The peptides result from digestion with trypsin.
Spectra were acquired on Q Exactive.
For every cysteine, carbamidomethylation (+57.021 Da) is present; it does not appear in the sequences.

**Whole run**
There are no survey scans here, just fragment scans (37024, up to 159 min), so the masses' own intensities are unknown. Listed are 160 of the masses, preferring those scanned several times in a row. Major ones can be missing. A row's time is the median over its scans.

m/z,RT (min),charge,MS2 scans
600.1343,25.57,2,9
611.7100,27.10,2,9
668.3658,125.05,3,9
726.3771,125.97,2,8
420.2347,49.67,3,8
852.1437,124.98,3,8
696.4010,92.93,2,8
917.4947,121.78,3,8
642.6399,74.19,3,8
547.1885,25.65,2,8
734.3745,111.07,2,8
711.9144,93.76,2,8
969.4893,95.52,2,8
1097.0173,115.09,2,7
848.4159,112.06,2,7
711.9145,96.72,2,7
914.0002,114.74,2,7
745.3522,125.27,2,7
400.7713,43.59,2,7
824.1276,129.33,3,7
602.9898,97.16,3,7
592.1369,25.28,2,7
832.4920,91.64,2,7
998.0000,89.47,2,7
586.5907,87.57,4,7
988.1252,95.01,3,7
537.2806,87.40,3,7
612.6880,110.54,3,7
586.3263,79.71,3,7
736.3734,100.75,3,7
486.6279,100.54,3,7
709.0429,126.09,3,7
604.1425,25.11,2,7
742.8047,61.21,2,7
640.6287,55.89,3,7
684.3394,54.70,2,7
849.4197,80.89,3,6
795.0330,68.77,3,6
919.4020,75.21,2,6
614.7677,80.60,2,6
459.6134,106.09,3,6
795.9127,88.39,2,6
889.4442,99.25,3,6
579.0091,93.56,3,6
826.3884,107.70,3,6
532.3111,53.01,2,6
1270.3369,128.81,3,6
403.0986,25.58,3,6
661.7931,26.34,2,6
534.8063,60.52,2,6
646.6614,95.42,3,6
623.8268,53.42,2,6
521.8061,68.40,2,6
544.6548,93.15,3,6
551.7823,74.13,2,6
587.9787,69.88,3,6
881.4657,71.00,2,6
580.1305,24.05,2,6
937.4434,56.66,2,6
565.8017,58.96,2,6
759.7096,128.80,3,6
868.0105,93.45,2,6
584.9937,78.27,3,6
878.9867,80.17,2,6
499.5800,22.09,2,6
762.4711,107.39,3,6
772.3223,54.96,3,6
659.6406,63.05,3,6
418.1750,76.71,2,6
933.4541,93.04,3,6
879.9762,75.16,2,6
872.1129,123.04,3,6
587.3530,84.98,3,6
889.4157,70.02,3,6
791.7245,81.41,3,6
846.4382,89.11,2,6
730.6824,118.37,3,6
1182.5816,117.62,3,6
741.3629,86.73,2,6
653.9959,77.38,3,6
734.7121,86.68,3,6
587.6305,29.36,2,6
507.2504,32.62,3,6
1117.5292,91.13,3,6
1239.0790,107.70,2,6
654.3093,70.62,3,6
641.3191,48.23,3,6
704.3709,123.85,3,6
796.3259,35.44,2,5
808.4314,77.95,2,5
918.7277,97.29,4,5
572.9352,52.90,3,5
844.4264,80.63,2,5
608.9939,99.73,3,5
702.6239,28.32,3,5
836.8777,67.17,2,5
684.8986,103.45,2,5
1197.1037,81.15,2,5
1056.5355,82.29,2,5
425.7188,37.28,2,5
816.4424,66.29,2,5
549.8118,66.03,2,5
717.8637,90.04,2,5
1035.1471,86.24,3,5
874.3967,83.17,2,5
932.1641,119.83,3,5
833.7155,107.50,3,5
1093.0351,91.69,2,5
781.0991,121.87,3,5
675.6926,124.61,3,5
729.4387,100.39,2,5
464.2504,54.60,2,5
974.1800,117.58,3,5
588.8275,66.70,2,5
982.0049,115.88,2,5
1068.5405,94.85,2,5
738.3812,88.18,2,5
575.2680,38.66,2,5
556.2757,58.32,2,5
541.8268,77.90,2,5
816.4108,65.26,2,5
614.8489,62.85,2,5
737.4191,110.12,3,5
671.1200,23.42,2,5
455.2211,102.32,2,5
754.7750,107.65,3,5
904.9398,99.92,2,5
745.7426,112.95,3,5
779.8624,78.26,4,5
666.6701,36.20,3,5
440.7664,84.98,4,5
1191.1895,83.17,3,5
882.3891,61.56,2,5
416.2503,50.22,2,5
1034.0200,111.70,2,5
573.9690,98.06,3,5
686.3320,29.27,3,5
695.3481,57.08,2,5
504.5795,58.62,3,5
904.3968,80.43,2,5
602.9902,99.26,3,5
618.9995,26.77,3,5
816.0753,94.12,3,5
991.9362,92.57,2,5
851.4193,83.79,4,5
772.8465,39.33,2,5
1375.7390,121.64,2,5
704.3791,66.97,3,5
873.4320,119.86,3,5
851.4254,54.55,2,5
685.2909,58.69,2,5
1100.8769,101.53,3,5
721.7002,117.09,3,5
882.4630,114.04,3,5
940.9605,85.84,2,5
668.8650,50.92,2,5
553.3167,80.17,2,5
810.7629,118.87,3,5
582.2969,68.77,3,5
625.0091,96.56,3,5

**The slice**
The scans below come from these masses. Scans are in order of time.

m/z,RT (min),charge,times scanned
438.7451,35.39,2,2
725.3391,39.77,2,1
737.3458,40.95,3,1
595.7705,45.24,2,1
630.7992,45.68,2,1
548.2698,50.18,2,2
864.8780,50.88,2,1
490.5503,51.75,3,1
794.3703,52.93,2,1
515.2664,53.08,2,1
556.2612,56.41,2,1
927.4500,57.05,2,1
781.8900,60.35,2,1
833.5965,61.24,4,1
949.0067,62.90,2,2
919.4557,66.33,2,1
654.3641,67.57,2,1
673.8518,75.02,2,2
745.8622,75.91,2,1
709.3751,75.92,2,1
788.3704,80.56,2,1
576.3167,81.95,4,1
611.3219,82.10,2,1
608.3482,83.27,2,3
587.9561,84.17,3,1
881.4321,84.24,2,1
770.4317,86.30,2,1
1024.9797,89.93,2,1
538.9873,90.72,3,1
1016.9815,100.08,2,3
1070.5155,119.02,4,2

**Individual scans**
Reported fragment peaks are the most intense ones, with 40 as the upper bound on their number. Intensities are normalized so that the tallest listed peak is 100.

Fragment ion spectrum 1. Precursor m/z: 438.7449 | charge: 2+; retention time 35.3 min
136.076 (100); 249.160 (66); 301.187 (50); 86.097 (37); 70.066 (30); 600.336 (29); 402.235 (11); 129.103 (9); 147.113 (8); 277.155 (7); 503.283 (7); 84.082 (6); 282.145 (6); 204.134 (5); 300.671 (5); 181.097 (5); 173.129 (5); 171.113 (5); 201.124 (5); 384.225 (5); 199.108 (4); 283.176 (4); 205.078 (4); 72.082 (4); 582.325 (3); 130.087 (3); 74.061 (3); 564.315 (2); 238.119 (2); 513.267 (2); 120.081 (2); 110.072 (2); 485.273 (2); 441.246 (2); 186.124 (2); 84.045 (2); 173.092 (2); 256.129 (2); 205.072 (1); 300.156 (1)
Matched peaks: 136.076: immonium Y | 249.160: a(2) | 301.187: y(3) | 86.097: immonium L/I | 70.066: immonium P | 600.336: y(6) | 402.235: y(4) | 129.103: y(1)-H2O | 147.113: y(1) | 277.155: b(2) | 503.283: y(5) | 84.082: immonium K-NH3 | 282.145: internal PTT-H2O | 204.134: y(2) | 300.671: y(6) 2+ | 181.097: internal PT-H2O | 171.113: internal PT-CO | 384.225: y(4)-H2O | 199.108: internal PT | 283.176: y(3)-H2O | 582.325: y(6)-H2O | 130.087: y(1)-NH3 | 74.061: immonium T | 238.119: internal TPG-H2O | 485.273: y(5)-H2O | 186.124: y(2)-H2O | 256.129: internal TPG | 300.156: internal PTT
Hits:
1. YLPTTPGK, 99%

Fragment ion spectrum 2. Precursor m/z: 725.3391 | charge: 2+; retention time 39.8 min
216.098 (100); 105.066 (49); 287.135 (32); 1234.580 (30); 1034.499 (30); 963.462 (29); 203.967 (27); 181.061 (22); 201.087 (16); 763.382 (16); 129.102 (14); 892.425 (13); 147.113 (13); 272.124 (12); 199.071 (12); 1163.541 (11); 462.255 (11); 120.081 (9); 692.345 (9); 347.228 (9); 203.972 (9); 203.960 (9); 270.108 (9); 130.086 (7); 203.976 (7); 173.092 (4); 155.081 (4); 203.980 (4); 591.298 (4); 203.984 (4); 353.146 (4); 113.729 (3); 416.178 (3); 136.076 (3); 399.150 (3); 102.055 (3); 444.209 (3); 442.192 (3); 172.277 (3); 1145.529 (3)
Matched peaks: 216.098: b(2) | 287.135: b(3) | 1234.580: y(12) | 1034.499: y(10) | 963.462: y(9) | 201.087: internal AE | 763.382: y(7) | 129.102: y(1)-H2O | 892.425: y(8) | 147.113: y(1) | 272.124: internal AEA | 199.071: b(2)-NH3 | 1163.541: y(11) | 462.255: y(4) | 692.345: y(6) | 347.228: y(3) | 270.108: b(3)-NH3 | 130.086: y(1)-NH3 | 173.092: internal AT | 155.081: internal AT-H2O | 591.298: y(5) | 416.178: b(4) | 399.150: b(4)-NH3 | 102.055: immonium E | 1145.529: y(11)-H2O
Hits:
1. SQAEAAEATEDSLK, 99%

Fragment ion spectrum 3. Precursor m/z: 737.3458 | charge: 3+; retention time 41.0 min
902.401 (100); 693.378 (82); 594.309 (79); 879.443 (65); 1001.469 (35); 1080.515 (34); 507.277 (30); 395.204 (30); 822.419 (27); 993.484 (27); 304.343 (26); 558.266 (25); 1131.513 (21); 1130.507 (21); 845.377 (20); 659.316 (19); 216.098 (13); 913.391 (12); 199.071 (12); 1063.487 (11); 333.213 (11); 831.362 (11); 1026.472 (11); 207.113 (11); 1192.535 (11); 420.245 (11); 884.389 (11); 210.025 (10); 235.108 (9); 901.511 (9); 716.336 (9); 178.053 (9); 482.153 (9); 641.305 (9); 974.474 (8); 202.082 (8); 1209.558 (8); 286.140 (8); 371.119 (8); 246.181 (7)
Matched peaks: 902.401: b(9) | 693.378: y(7) | 594.309: y(6) | 879.443: y(9) | 1001.469: b(10) | 1080.515: y(11) | 507.277: y(5) | 395.204: b(4) | 822.419: y(8) | 993.484: y(10) | 558.266: b(5) | 1131.513: b(11) isotope | 1130.507: b(11) | 845.377: b(8) | 659.316: b(6) | 1063.487: y(11)-NH3 | 333.213: y(3) | 1026.472: y(20) 2+ | 1192.535: y(12)-NH3 | 420.245: y(4) | 884.389: b(9)-H2O | 716.336: b(7) | 641.305: b(6)-H2O | 202.082: internal SN | 1209.558: y(12) | 286.140: internal EGV | 246.181: y(2)
Hits:
1. ASVHYTGEGVESNGEVSSSSVK, 99%

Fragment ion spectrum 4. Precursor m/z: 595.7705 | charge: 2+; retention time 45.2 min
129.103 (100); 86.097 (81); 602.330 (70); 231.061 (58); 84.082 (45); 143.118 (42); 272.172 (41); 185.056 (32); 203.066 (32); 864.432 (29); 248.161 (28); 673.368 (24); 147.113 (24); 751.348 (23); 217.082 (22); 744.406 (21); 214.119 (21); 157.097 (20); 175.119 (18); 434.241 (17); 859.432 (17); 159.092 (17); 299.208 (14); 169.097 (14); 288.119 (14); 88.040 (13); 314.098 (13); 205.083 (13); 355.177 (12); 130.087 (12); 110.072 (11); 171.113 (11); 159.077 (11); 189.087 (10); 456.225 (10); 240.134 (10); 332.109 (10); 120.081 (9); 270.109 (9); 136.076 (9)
Matched peaks: 129.103: y(1)-H2O | 602.330: y(5) | 231.061: b(2) | 84.082: immonium K-NH3 | 203.066: a(2) | 248.161: y(2) | 673.368: y(6) | 147.113: y(1) | 744.406: y(7) | 434.241: y(3) | 859.432: y(8) | 159.092: immonium W | 288.119: internal TDA | 88.040: a(1) | 314.098: b(3)-H2O | 355.177: internal PAW | 130.087: y(1)-NH3 | 456.225: internal PAWT | 240.134: internal AAP | 332.109: b(3) | 270.109: internal TDA-H2O
Hits:
1. DDTDAAPAWTK, 99%

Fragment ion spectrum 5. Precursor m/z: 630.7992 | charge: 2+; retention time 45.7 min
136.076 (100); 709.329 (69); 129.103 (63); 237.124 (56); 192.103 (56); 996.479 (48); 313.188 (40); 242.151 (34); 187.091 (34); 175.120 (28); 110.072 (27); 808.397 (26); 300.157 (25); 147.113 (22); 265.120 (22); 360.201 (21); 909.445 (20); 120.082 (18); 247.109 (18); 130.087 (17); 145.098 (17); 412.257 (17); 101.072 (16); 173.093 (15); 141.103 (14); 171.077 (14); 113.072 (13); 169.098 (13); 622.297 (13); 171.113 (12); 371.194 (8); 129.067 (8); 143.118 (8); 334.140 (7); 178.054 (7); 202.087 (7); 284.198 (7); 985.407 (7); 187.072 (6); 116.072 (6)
Matched peaks: 136.076: immonium Y | 709.329: y(6) | 237.124: a(2) | 996.479: y(9) | 175.120: y(1) | 808.397: y(7) | 265.120: b(2) | 360.201: y(3) | 909.445: y(8) | 120.082: immonium F | 247.109: b(2)-H2O | 622.297: y(5) | 334.140: b(3)-H2O
Hits:
1. YTSTVSFDNAR, 98%

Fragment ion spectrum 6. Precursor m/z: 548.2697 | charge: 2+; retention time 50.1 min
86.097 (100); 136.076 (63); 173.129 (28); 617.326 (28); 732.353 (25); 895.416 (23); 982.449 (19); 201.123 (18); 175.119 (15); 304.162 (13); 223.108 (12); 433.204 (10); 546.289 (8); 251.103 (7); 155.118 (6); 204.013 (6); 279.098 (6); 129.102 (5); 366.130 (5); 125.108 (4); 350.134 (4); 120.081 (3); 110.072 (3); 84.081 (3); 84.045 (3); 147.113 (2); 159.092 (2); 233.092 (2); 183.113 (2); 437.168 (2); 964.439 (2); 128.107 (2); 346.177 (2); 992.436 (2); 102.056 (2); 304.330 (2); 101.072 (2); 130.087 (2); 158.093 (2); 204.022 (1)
Matched peaks: 86.097: immonium L/I | 136.076: immonium Y | 173.129: a(2) | 617.326: y(5) | 732.353: y(6) | 895.416: y(7) | 982.449: y(8) | 201.123: b(2) | 175.119: y(1) | 304.162: y(2) | 223.108: internal SY-CO | 433.204: y(3) | 546.289: y(4) | 251.103: internal SY | 279.098: internal YD | 366.130: internal SYD | 350.134: internal YDA | 84.045: immonium E-H2O | 233.092: internal SY-H2O | 183.113: b(2)-H2O | 437.168: internal SYDA | 964.439: y(8)-H2O | 346.177: b(3)-H2O | 102.056: immonium E | 158.093: y(1)-NH3
Hits:
1. LSYDAIEER, 99%

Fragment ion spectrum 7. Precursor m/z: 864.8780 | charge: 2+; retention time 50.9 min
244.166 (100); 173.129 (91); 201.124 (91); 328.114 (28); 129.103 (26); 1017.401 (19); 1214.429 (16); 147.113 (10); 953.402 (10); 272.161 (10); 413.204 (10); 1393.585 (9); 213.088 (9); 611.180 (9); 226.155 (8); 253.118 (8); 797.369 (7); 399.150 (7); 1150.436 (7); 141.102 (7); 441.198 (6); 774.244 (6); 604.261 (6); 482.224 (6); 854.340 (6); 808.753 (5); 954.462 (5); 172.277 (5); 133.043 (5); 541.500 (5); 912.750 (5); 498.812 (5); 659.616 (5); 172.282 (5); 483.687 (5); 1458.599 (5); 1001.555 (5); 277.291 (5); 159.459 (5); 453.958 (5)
Matched peaks: 244.166: y(2) | 173.129: a(2) | 201.124: b(2) | 328.114: internal PDD | 129.103: y(1)-H2O | 1017.401: y(8) | 147.113: y(1) | 953.402: y(8)-CH4SO | 272.161: b(3) | 213.088: internal PD | 226.155: y(2)-H2O | 399.150: internal APDD | 441.198: internal PDDI | 604.261: internal PDDIY | 854.340: y(7) | 133.043: immonium C(cam)
Hits:
1. TVAPDDIYCM[Oxidation]TSDPK, 90%

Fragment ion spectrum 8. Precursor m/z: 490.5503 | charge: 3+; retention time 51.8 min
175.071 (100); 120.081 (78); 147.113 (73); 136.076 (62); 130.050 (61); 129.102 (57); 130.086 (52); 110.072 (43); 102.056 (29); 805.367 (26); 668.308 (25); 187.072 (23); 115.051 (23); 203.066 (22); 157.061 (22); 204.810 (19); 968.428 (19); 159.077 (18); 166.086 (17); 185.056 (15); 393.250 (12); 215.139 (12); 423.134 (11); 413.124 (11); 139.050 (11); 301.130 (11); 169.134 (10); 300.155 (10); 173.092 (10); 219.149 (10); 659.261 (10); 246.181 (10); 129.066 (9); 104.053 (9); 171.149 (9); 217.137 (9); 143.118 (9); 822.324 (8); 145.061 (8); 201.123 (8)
Matched peaks: 175.071: a(2) | 120.081: immonium F | 147.113: y(1) | 136.076: immonium Y | 129.102: y(1)-H2O | 130.086: y(1)-NH3 | 110.072: immonium H | 102.056: immonium E | 805.367: y(6) | 668.308: y(5) | 187.072: internal GE | 203.066: b(2) | 968.428: y(7) | 159.077: internal GE-CO | 185.056: b(2)-H2O | 393.250: y(3) | 423.134: internal CDF | 413.124: internal HCD | 301.130: internal YH | 300.155: internal GEI | 246.181: y(2) | 145.061: internal SG
Hits:
1. DSGEIYHCDFVK, 99%

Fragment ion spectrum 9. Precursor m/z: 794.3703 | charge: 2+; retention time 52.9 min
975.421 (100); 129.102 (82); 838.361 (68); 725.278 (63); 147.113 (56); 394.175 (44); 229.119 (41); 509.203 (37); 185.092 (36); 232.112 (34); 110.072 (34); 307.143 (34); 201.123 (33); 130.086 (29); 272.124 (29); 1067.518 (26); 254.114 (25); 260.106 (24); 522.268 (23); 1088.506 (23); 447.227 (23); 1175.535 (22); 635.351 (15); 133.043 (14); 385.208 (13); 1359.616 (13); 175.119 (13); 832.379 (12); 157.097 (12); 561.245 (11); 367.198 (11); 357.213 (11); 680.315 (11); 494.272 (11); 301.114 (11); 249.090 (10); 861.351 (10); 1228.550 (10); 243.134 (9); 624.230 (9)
Matched peaks: 975.421: y(8) | 129.102: y(1)-H2O | 838.361: y(7) | 725.278: y(6) | 147.113: y(1) | 394.175: y(3) | 229.119: b(2) | 509.203: y(4) | 185.092: internal PS | 110.072: immonium H | 307.143: y(2) | 201.123: a(2) | 130.086: y(1)-NH3 | 272.124: internal PSS | 254.114: internal PSS-H2O | 522.268: internal PSSLH | 1088.506: y(9) | 1175.535: y(10) | 635.351: internal PSSLHL | 133.043: immonium C(cam) | 385.208: internal PSSL | 1359.616: y(12) | 157.097: internal PS-CO | 680.315: y(12) 2+ | 624.230: y(5)
Hits:
1. IDPSSLHLTDDSCK, 99%

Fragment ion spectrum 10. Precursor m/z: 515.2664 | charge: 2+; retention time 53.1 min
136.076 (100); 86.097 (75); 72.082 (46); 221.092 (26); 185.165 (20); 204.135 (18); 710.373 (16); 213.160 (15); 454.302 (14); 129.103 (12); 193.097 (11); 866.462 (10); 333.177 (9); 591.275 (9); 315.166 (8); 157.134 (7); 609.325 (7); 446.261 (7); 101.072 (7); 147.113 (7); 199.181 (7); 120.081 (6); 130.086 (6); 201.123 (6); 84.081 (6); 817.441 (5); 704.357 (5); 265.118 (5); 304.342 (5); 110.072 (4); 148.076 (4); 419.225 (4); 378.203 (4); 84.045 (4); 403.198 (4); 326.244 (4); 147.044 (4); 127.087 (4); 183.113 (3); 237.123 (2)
Matched peaks: 136.076: immonium Y | 86.097: immonium L/I | 72.082: immonium V | 221.092: b(2) | 204.135: y(2) | 710.373: y(6) | 129.103: y(1)-H2O | 193.097: a(2) | 866.462: y(8) | 333.177: y(3) | 315.166: y(3)-H2O | 609.325: y(5) | 446.261: y(4) | 147.113: y(1) | 130.086: y(1)-NH3 | 201.123: internal VT | 84.081: immonium K-NH3 | 265.118: internal TY | 378.203: internal TYL | 84.045: immonium E-H2O | 403.198: b(4)-H2O | 183.113: internal VT-H2O | 237.123: internal TY-CO
Hits:
1. YGVTYLEGK, 99%

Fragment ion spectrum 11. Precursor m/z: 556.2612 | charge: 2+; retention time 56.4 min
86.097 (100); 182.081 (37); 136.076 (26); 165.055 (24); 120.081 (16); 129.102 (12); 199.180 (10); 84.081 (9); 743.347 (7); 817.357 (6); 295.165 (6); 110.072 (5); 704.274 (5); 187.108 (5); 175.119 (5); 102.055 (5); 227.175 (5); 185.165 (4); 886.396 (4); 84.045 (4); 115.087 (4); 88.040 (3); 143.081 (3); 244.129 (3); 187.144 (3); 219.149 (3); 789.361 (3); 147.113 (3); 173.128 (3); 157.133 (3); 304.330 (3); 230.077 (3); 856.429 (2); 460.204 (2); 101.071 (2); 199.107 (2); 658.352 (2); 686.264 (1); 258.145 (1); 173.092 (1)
Matched peaks: 86.097: immonium L/I | 182.081: y(1) | 136.076: immonium Y | 199.180: internal LL-CO | 84.081: immonium K-NH3 | 817.357: b(7) | 295.165: y(2) | 704.274: b(6) | 102.055: immonium E | 227.175: internal LL | 84.045: immonium E-H2O | 88.040: a(1) | 244.129: b(2) | 789.361: a(7) | 460.204: b(4) | 686.264: b(6)-H2O | 258.145: internal KE
Hits:
1. DKESDELLY, 99%

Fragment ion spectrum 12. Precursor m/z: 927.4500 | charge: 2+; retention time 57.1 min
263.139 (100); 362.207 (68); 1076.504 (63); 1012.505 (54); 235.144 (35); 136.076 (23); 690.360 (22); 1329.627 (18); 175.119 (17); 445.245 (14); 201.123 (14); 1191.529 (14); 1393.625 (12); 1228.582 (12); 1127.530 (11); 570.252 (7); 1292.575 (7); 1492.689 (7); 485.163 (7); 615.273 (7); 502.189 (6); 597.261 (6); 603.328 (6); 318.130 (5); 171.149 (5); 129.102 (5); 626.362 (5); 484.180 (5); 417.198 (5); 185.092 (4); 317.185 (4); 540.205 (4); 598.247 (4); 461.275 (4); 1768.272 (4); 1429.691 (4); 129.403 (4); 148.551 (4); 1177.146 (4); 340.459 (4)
Matched peaks: 263.139: b(2) | 362.207: b(3) | 1076.504: y(10) | 1012.505: y(10)-CH4SO | 235.144: a(2) | 136.076: immonium Y | 690.360: y(6) | 1329.627: y(13)-CH4SO | 175.119: y(1) | 201.123: internal VT | 1191.529: y(11) | 1393.625: y(13) | 1228.582: y(12)-CH4SO | 1127.530: y(11)-CH4SO | 1292.575: y(12) | 1492.689: y(14) | 603.328: y(5) | 318.130: internal TTD | 626.362: y(6)-CH4SO | 417.198: internal VTTD | 185.092: internal PS | 461.275: b(4)
Hits:
1. VYVVTTDPSSDSPM[Oxidation]ALR, 99%

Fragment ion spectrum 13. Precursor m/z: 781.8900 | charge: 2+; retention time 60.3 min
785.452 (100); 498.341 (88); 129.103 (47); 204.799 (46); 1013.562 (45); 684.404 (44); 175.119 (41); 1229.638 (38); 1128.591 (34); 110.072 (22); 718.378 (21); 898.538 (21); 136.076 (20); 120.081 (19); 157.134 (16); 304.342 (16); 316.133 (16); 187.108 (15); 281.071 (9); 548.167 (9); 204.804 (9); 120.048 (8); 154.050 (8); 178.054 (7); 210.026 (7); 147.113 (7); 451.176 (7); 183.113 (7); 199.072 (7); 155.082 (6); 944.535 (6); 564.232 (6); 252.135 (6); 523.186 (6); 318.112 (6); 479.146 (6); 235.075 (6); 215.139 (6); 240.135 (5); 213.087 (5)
Matched peaks: 785.452: y(7) | 498.341: y(4) | 1013.562: y(9) | 684.404: y(6) | 175.119: y(1) | 1229.638: y(11) | 1128.591: y(10) | 898.538: y(8) | 316.133: b(3)-H2O | 187.108: b(2) | 479.146: internal M[Oxidation]TDD | 235.075: internal SM[Oxidation] | 215.139: internal IT
Hits:
1. VSM[Oxidation]TDDITGEPLIR, 99%

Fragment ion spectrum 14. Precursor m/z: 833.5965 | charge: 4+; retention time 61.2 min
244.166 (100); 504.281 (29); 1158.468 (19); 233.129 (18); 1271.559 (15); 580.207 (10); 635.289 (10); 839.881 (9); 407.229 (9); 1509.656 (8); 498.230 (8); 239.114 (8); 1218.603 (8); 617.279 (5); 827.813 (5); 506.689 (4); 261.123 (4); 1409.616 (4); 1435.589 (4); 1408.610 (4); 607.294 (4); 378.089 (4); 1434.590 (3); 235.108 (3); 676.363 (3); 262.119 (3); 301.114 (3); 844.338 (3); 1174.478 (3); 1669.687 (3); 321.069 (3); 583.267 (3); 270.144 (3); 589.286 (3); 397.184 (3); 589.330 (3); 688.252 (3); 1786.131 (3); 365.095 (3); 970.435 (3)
Matched peaks: 244.166: y(2) | 504.281: y(4) | 1158.468: y(9) | 233.129: internal YP-CO | 1271.559: y(10) | 580.207: b(10) 2+ | 635.289: b(6) | 407.229: y(3) | 1509.656: y(12) | 498.230: b(5) | 239.114: internal TH | 617.279: b(6)-H2O | 827.813: b(14) 2+ | 506.689: b(9) 2+ | 261.123: internal YP | 1409.616: y(11) isotope | 1408.610: y(11) | 607.294: a(6) | 378.089: internal CCG | 235.108: internal FS | 262.119: internal FN | 321.069: internal CC | 270.144: internal PAT | 397.184: b(4) | 688.252: b(12)-H2O 2+ | 365.095: internal CGM[Oxidation]
Hits:
1. SATHTHCCGM[Oxidation]FSFNPATHLCCNGYPYPK, 90%

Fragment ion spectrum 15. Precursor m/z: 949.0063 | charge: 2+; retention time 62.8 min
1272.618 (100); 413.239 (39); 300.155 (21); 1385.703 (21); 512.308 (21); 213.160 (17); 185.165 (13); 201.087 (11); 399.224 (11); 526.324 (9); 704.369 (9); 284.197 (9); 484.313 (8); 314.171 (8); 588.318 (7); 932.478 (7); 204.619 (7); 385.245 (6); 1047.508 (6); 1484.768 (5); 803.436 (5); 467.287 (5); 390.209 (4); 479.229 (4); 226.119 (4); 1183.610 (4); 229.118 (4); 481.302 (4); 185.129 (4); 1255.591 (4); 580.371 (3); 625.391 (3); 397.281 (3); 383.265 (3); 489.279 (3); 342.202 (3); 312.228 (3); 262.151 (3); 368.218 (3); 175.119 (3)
Matched peaks: 1272.618: y(11) | 413.239: b(4) | 300.155: internal AEV | 1385.703: y(12) | 512.308: b(5) | 213.160: b(2) | 185.165: a(2) | 201.087: internal AE | 704.369: y(6) | 284.197: b(3) | 484.313: a(5) | 314.171: internal IAE | 932.478: y(8) | 385.245: a(4) | 1047.508: y(9) | 1484.768: y(13) | 803.436: y(7) | 390.209: y(3) | 226.119: internal PQ | 229.118: internal EV | 185.129: internal IA | 1255.591: y(11)-NH3 | 625.391: b(6) | 489.279: y(4) | 342.202: internal EVL | 262.151: y(2) | 175.119: y(1)
Hits:
1. VIAEVLPQDEVSQVQSR, 99%

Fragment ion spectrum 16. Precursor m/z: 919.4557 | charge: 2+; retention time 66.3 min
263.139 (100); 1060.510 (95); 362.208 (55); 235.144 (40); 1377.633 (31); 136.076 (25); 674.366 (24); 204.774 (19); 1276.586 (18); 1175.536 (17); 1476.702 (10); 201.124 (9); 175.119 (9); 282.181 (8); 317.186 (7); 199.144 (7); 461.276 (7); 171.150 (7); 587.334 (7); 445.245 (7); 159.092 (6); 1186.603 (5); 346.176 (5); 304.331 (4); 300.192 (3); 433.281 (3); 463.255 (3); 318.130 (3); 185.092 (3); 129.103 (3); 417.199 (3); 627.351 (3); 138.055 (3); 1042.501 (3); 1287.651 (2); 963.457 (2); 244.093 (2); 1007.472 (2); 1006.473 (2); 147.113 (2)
Relative to scan 12, the neutral mass is about 15.99 Da lighter. The peaks in common include scan 12's b(2), b(3), b(4) and y(1). Shifted by that mass: that scan's y(5) to 587.334, y(6) to 674.366, y(10) to 1060.510, y(11) to 1175.536, y(12) to 1276.586.
Matched peaks: 263.139: b(2) | 1060.510: y(10) | 362.208: b(3) | 235.144: a(2) | 1377.633: y(13) | 136.076: immonium Y | 674.366: y(6) | 1276.586: y(12) | 1175.536: y(11) | 1476.702: y(14) | 201.124: internal VT | 175.119: y(1) | 282.181: internal VVT-H2O | 199.144: internal VV | 461.276: b(4) | 171.150: internal VV-CO | 587.334: y(5) | 300.192: internal VVT | 433.281: a(4) | 463.255: internal YVVT | 318.130: internal TTD | 185.092: internal PS | 417.199: internal VTTD | 1042.501: y(10)-H2O | 963.457: y(9)
Hits:
1. VYVVTTDPSSDSPMALR, 99%

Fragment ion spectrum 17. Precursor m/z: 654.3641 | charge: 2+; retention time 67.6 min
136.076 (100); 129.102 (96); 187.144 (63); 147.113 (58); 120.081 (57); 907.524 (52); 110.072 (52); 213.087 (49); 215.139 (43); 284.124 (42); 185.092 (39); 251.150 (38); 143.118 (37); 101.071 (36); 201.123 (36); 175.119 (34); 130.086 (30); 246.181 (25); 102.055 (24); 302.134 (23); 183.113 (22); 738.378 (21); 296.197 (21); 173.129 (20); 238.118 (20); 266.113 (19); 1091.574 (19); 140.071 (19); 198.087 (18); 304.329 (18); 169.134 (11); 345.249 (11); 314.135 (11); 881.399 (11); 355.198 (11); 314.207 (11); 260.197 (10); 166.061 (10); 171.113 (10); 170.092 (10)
Matched peaks: 129.102: y(1)-H2O | 147.113: y(1) | 120.081: immonium F | 907.524: y(8) | 213.087: b(2)-H2O | 284.124: b(3)-H2O | 130.086: y(1)-NH3 | 246.181: y(2) | 102.055: a(1) | 302.134: b(3) | 296.197: internal TIV-H2O | 345.249: y(3) | 314.207: internal TIV
Hits:
1. ETAVNSFTIVVK, 90%

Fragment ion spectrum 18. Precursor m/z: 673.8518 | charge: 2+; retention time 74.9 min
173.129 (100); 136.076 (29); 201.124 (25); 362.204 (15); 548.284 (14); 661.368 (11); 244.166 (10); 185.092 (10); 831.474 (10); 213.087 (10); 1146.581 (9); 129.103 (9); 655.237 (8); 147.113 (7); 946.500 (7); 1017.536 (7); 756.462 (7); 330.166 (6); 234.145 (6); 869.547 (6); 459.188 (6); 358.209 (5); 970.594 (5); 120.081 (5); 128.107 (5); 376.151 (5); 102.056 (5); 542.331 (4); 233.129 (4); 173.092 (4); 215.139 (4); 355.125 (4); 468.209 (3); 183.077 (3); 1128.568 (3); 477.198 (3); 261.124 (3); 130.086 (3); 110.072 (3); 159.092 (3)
Matched peaks: 173.129: a(2) | 201.124: b(2) | 362.204: y(4) | 548.284: y(5) | 661.368: y(6) | 831.474: y(8) | 1146.581: y(11) | 129.103: y(1)-H2O | 147.113: y(1) | 946.500: y(9) | 1017.536: y(10) | 330.166: b(3) | 234.145: y(2) | 102.056: immonium E | 1128.568: y(11)-H2O | 130.086: y(1)-NH3 | 159.092: immonium W
Hits:
1. SIEADGLLWGASK, 99%
Further peaks fit a co-eluting peptide: DPYTLTIALNPK (2+), giving 213.087: b(2) | 244.166: y(2) | 358.209: y(3) | 376.151: b(3) | 477.198: b(4) | 542.331: y(5) | 756.462: y(7) | 869.547: y(8) | 970.594: y(9)

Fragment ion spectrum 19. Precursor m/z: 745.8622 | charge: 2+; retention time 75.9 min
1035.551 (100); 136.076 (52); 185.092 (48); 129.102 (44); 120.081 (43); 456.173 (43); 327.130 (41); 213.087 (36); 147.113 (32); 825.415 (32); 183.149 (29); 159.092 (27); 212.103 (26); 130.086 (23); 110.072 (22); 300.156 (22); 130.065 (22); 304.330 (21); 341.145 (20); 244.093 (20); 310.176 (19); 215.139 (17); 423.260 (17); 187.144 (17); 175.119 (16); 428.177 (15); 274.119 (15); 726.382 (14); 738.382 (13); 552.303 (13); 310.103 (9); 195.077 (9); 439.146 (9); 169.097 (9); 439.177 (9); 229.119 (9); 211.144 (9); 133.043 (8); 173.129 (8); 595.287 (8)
Matched peaks: 1035.551: y(8) | 136.076: immonium Y | 185.092: a(2) | 129.102: y(1)-H2O | 456.173: b(4) | 327.130: b(3) | 213.087: b(2) | 147.113: y(1) | 825.415: y(6) | 183.149: internal PI-CO | 159.092: immonium W | 212.103: internal PN | 130.086: y(1)-NH3 | 341.145: internal PNE | 244.093: internal NE | 310.176: y(2) | 423.260: y(3) | 428.177: a(4) | 274.119: internal SW | 726.382: internal PISWEL | 738.382: y(5) | 552.303: y(4) | 310.103: b(3)-NH3 | 195.077: b(2)-H2O | 439.146: b(4)-NH3 | 211.144: internal PI
Hits:
1. DPNEPISWELYK, 99%

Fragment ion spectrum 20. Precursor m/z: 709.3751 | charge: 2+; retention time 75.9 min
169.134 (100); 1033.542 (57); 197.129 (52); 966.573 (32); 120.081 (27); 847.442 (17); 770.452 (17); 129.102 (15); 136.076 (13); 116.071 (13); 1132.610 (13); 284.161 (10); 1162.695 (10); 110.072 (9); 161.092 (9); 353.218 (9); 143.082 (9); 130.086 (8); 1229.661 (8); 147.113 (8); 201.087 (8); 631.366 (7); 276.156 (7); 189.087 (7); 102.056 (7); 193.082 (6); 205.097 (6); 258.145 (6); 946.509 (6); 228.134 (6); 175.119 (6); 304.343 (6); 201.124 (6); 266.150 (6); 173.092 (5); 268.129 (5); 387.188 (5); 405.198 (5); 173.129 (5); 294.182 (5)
Matched peaks: 1033.542: y(9) | 847.442: y(7) | 129.102: y(1)-H2O | 1132.610: y(10) | 284.161: internal PVS | 161.092: a(2) | 130.086: y(1)-NH3 | 1229.661: y(11) | 147.113: y(1) | 631.366: y(5) | 276.156: y(2) | 189.087: b(2) | 102.056: immonium E | 258.145: a(3) | 946.509: y(8) | 266.150: internal PVS-H2O | 268.129: b(3)-H2O | 387.188: y(3)-H2O | 405.198: y(3)
Hits:
1. STPVSVTDLLEEK, 99%

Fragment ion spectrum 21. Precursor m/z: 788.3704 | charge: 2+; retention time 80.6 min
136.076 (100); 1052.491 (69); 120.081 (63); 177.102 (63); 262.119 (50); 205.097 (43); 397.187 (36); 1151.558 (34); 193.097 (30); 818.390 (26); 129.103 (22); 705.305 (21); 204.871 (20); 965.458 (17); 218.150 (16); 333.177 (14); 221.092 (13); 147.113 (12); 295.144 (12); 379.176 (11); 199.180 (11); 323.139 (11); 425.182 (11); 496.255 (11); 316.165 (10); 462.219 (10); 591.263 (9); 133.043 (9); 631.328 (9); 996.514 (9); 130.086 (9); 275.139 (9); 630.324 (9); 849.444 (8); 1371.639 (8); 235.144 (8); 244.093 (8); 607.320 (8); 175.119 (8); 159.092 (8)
Matched peaks: 136.076: immonium Y | 1052.491: y(9) | 120.081: immonium F | 177.102: a(2) | 262.119: b(3) | 205.097: b(2) | 397.187: a(4) | 1151.558: y(10) | 193.097: internal GY-CO | 818.390: y(7) | 129.103: y(1)-H2O | 705.305: y(6) | 965.458: y(8) | 218.150: y(2) | 333.177: y(3) | 221.092: internal GY | 147.113: y(1) | 425.182: b(4) | 462.219: y(4) | 591.263: y(5) | 130.086: y(1)-NH3 | 1371.639: y(12) | 244.093: internal NE
Hits:
1. GFGYVSFLNEEDAK, 99%

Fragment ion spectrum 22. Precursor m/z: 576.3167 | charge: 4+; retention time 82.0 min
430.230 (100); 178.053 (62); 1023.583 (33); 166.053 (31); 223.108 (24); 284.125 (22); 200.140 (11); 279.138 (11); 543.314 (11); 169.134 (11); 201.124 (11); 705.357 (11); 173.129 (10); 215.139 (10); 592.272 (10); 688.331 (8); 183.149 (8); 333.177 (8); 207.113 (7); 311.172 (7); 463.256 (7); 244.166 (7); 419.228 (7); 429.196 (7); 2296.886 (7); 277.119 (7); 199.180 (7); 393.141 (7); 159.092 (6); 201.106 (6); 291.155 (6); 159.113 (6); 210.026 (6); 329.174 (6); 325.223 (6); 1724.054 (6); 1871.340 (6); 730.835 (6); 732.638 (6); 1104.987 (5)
Matched peaks: 430.230: y(4) | 1023.583: y(10) | 284.125: internal PGE | 200.140: b(2) | 543.314: y(5) | 705.357: b(6) | 592.272: b(5) | 688.331: b(6)-NH3 | 333.177: y(3) | 311.172: internal PVN | 393.141: internal YDN | 325.223: internal KPV
Hits:
1. AKYDNIFEGLKPVNGLLPGEK, 90%

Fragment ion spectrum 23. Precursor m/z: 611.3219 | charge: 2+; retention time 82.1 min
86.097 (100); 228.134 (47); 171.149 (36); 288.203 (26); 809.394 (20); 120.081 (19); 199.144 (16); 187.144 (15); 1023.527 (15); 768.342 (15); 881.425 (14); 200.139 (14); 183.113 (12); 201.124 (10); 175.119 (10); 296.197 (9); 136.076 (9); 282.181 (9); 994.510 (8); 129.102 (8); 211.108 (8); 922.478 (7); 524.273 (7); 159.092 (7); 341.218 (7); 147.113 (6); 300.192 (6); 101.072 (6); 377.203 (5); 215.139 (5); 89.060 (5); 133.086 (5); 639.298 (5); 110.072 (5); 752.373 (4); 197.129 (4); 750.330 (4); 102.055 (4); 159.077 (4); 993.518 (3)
Matched peaks: 86.097: immonium L/I | 228.134: b(2) | 120.081: immonium F | 768.342: y(6) | 881.425: y(7) | 200.139: a(2) | 994.510: y(8) | 129.102: y(1)-H2O | 211.108: b(2)-NH3 | 524.273: y(4) | 341.218: b(3) | 147.113: y(1) | 377.203: y(3) | 639.298: y(5) | 750.330: y(6)-H2O | 102.055: immonium E
Hits:
1. INILEDFTEK, 99%

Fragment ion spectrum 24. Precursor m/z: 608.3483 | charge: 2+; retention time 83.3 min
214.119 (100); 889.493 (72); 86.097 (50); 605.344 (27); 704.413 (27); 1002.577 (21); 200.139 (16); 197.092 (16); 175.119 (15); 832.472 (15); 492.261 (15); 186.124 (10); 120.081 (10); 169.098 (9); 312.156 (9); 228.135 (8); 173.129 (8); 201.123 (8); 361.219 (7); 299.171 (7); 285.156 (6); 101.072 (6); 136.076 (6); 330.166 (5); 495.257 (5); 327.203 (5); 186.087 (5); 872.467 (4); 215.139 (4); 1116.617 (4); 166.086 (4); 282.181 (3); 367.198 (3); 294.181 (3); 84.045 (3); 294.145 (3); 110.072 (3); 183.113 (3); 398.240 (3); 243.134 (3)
Matched peaks: 214.119: b(2) | 889.493: y(8) | 86.097: immonium L/I | 605.344: y(5) | 704.413: y(6) | 1002.577: y(9) | 200.139: internal NI-CO | 197.092: b(2)-NH3 | 175.119: y(1) | 832.472: y(7) | 492.261: y(4) | 186.124: a(2) | 228.135: internal NI | 361.219: y(3) | 299.171: internal IGQ | 285.156: internal NIG | 101.072: immonium Q | 495.257: b(5)-NH3 | 327.203: b(3) | 186.087: internal GQ | 872.467: y(8)-NH3 | 1116.617: y(10) | 367.198: b(4)-NH3 | 84.045: immonium Q-NH3 | 398.240: internal IGQV
Hits:
1. VNIGQVIMSVR, 99%

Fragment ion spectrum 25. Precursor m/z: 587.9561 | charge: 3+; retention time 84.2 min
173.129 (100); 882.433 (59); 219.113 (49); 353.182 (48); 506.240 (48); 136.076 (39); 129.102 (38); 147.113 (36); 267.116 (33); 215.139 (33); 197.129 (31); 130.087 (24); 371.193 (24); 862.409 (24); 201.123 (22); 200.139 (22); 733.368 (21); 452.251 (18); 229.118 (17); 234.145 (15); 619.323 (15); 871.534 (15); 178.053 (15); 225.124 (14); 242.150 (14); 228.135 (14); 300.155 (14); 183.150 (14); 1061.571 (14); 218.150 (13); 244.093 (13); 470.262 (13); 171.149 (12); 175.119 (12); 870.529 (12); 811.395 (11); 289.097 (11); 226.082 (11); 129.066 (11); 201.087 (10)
Matched peaks: 882.433: b(8)-H2O | 353.182: b(3)-H2O | 506.240: y(4) | 129.102: y(1)-H2O | 147.113: y(1) | 215.139: a(2) | 130.087: y(1)-NH3 | 371.193: b(3) | 862.409: y(7) | 201.123: y(2)-NH3 | 200.139: y(2)-H2O | 733.368: y(6) | 452.251: b(4)-H2O | 229.118: internal VE | 619.323: y(5) | 225.124: b(2)-H2O | 242.150: internal LQ | 228.135: internal QV | 300.155: internal VEA | 218.150: y(2) | 244.093: internal EN | 470.262: b(4) | 289.097: internal CQ | 226.082: internal EN-H2O | 201.087: internal EA
Hits:
1. ELQVVEAMENICQAK, 99%

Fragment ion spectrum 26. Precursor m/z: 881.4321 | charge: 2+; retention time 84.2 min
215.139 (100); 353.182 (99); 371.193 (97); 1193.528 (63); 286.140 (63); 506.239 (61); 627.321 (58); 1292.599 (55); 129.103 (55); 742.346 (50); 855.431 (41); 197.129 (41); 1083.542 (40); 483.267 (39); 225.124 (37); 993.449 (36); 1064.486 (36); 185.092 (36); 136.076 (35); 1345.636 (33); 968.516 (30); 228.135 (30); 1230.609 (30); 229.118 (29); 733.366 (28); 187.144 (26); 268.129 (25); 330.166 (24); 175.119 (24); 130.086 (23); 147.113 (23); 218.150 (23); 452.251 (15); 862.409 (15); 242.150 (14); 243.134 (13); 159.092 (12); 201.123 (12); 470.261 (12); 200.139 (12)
Same neutral mass as scan 25, at another charge and at about the same time. Shared peaks include scan 25's b(3), b(4), y(1), y(2), y(4), y(6) and y(7).
Matched peaks: 215.139: a(2) | 353.182: b(3)-H2O | 371.193: b(3) | 1193.528: y(10) | 506.239: y(4) | 1292.599: y(11) | 129.103: y(1)-H2O | 225.124: b(2)-H2O | 993.449: y(8) | 1064.486: y(9) | 228.135: internal QV | 229.118: internal VE | 733.366: y(6) | 130.086: y(1)-NH3 | 147.113: y(1) | 218.150: y(2) | 452.251: b(4)-H2O | 862.409: y(7) | 242.150: internal LQ | 243.134: b(2) | 201.123: y(2)-NH3 | 470.261: b(4) | 200.139: y(2)-H2O
Hits:
1. ELQVVEAMENICQAK, 99%

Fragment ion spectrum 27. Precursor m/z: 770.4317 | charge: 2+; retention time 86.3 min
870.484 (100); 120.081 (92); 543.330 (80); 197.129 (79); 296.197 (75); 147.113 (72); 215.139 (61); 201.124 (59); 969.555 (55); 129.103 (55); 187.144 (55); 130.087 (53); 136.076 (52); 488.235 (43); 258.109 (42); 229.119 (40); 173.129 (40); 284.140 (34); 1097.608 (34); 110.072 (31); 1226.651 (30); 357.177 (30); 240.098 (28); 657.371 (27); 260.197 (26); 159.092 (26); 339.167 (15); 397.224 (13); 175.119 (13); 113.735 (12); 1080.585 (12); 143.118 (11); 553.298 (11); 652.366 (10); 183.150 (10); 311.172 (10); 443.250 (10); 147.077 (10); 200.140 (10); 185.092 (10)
Matched peaks: 870.484: y(7) | 543.330: y(4) | 197.129: b(2)-H2O | 296.197: b(3)-H2O | 147.113: y(1) | 215.139: b(2) | 201.124: internal TV | 969.555: y(8) | 129.103: y(1)-H2O | 187.144: a(2) | 130.087: y(1)-NH3 | 258.109: internal EQ | 229.119: internal VE | 173.129: internal TV-CO | 284.140: internal PW | 1097.608: y(9) | 1226.651: y(10) | 357.177: internal VEQ | 240.098: internal EQ-H2O | 657.371: y(5) | 260.197: y(2) | 159.092: immonium W | 339.167: internal VEQ-H2O | 397.224: internal PWI | 1080.585: y(9)-NH3 | 553.298: b(5)-H2O | 652.366: b(6)-H2O | 443.250: b(4)
Hits:
1. LTVEQVVNNPWIK, 99%

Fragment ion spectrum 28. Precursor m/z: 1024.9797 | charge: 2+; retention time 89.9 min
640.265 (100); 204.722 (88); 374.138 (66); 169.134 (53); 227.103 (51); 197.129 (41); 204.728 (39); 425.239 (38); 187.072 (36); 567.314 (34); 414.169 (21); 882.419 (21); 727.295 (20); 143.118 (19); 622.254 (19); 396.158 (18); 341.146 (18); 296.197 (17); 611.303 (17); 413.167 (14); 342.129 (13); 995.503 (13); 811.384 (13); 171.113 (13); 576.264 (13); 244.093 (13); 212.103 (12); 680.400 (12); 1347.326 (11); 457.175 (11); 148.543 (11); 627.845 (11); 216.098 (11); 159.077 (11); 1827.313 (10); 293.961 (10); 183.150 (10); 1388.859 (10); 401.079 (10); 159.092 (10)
Matched peaks: 640.265: y(5) | 374.138: internal PEM[Oxidation] | 425.239: internal EPVV | 187.072: b(2) | 567.314: internal PVVEAA | 414.169: y(3) | 882.419: b(9) | 727.295: y(6) | 622.254: y(5)-H2O | 396.158: y(3)-H2O | 296.197: internal PVV | 611.303: b(6) | 413.167: b(4) | 995.503: b(10) | 811.384: b(8) | 576.264: y(5)-CH4SO | 159.077: a(2)
Hits:
1. DAEPVVEAALQQASPEM[Oxidation]TF, 99%

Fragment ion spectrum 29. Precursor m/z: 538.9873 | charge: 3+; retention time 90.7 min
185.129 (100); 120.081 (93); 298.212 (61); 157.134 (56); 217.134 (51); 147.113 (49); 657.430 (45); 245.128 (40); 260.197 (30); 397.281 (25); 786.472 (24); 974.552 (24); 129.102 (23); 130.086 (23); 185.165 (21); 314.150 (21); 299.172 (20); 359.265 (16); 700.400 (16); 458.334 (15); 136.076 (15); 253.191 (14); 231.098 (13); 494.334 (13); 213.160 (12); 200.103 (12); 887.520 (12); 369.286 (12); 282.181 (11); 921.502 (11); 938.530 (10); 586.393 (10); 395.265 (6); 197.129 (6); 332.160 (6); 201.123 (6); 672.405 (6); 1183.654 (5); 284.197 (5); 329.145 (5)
Matched peaks: 185.129: b(2) | 120.081: immonium F | 298.212: b(3) | 157.134: a(2) | 217.134: internal PF-CO | 147.113: y(1) | 657.430: y(6) | 245.128: internal PF | 260.197: y(2) | 397.281: b(4) | 786.472: y(7) | 974.552: y(9) | 129.102: y(1)-H2O | 130.086: y(1)-NH3 | 185.165: internal LV-CO | 314.150: internal PFS-H2O | 299.172: internal AQV | 359.265: y(3) | 458.334: y(4) | 231.098: internal TE | 494.334: b(5) | 213.160: internal LV | 200.103: internal AQ | 887.520: y(8) | 369.286: a(4) | 586.393: y(5) | 197.129: internal VP | 332.160: internal PFS | 284.197: internal ALV | 329.145: internal EAQ
Hits:
1. IALVPFSTEAQVVLK, 75%
2. another sequence or form, 25%

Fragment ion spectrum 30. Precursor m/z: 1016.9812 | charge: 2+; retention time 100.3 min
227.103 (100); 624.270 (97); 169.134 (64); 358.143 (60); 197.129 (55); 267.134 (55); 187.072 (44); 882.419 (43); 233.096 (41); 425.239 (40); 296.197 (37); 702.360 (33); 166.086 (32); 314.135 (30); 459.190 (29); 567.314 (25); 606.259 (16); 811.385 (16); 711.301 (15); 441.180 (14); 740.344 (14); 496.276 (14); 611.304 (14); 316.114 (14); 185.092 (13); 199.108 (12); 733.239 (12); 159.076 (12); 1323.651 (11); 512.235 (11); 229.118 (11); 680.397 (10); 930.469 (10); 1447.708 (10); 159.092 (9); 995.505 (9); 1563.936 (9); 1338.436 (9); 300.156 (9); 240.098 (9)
Relative to scan 28, the neutral mass is about 16.00 Da lighter. Shared peaks include scan 28's b(2), b(6), b(8), b(9) and b(10). Moved by the same mass: that scan's y(5) to 624.270, y(6) to 711.301.
Matched peaks: 624.270: y(5) | 358.143: internal PEM | 267.134: y(2) | 187.072: b(2) | 882.419: b(9) | 425.239: internal EPVV | 296.197: internal PVV | 166.086: y(1) | 314.135: internal SPE | 459.190: internal PEMT | 567.314: internal PVVEAA | 606.259: y(5)-H2O | 811.385: b(8) | 711.301: y(6) | 740.344: b(7) | 496.276: internal PVVEA | 611.304: b(6) | 316.114: b(3) | 159.076: a(2) | 512.235: b(5) | 995.505: b(10) | 300.156: internal VEA
Hits:
1. DAEPVVEAALQQASPEMTF, 99%

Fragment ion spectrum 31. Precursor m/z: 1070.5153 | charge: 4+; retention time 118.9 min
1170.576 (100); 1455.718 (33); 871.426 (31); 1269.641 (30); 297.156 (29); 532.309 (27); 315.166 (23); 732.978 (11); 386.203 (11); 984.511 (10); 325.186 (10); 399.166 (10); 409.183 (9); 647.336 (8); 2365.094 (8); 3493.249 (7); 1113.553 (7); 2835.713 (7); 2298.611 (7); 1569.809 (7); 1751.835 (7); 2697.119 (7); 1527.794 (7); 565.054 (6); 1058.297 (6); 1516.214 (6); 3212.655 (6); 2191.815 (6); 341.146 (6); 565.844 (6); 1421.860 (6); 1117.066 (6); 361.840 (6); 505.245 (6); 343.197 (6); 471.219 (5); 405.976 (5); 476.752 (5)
Matched peaks: 1170.576: y(11) | 1455.718: y(13) | 871.426: y(8) | 1269.641: y(12) | 297.156: b(3)-H2O | 532.309: y(5) | 315.166: b(3) | 386.203: b(4) | 984.511: y(9) | 399.166: internal PWD | 647.336: y(6) | 1113.553: y(10) | 343.197: internal AGTL
Hits:
1. VSQAGTLAWIQWDHPNMPWDFTELWVGELSHDGQSLK, 90%

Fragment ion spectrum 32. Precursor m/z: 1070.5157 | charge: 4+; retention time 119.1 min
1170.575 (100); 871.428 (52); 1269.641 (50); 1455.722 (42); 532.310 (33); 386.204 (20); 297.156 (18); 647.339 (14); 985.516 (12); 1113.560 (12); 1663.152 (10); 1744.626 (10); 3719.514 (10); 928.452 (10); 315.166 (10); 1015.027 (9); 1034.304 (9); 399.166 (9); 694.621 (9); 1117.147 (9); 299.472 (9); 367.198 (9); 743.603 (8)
Same precursor as scan 31 and at about the same time. The peaks in common include that scan's b(4), y(5), y(6), y(8), y(10), y(11), y(12) and y(13).
Matched peaks: 1170.575: y(11) | 871.428: y(8) | 1269.641: y(12) | 1455.722: y(13) | 532.310: y(5) | 386.204: b(4) | 297.156: b(3)-H2O | 647.339: y(6) | 1113.560: y(10) | 315.166: b(3) | 399.166: internal PWD
Hits:
1. VSQAGTLAWIQWDHPNMPWDFTELWVGELSHDGQSLK, 90%

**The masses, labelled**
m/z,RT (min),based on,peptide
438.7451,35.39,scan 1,YLPTTPGK
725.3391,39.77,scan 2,SQAEAAEATEDSLK
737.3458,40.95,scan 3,ASVHYTGEGVESNGEVSSSSVK
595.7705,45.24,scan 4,DDTDAAPAWTK
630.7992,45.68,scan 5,YTSTVSFDNAR
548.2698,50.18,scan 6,LSYDAIEER
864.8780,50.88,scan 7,TVAPDDIYCM[Oxidation]TSDPK
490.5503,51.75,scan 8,DSGEIYHCDFVK
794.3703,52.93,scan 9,IDPSSLHLTDDSCK
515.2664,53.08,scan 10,YGVTYLEGK
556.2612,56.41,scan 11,DKESDELLY
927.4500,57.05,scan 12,VYVVTTDPSSDSPM[Oxidation]ALR
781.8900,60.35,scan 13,VSM[Oxidation]TDDITGEPLIR
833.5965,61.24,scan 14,SATHTHCCGM[Oxidation]FSFNPATHLCCNGYPYPK
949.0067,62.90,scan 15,VIAEVLPQDEVSQVQSR
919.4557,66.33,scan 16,VYVVTTDPSSDSPMALR
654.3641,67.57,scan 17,ETAVNSFTIVVK
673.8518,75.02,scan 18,SIEADGLLWGASK
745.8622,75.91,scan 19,DPNEPISWELYK
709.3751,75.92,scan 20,STPVSVTDLLEEK
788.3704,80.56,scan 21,GFGYVSFLNEEDAK
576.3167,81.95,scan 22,AKYDNIFEGLKPVNGLLPGEK
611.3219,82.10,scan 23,INILEDFTEK
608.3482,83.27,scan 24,VNIGQVIMSVR
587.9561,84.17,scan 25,ELQVVEAMENICQAK
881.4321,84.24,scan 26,ELQVVEAMENICQAK
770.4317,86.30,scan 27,LTVEQVVNNPWIK
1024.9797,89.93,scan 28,DAEPVVEAALQQASPEM[Oxidation]TF
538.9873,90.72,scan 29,IALVPFSTEAQVVLK (uncertain)
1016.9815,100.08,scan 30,DAEPVVEAALQQASPEMTF
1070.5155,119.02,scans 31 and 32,VSQAGTLAWIQWDHPNMPWDFTELWVGELSHDGQSLK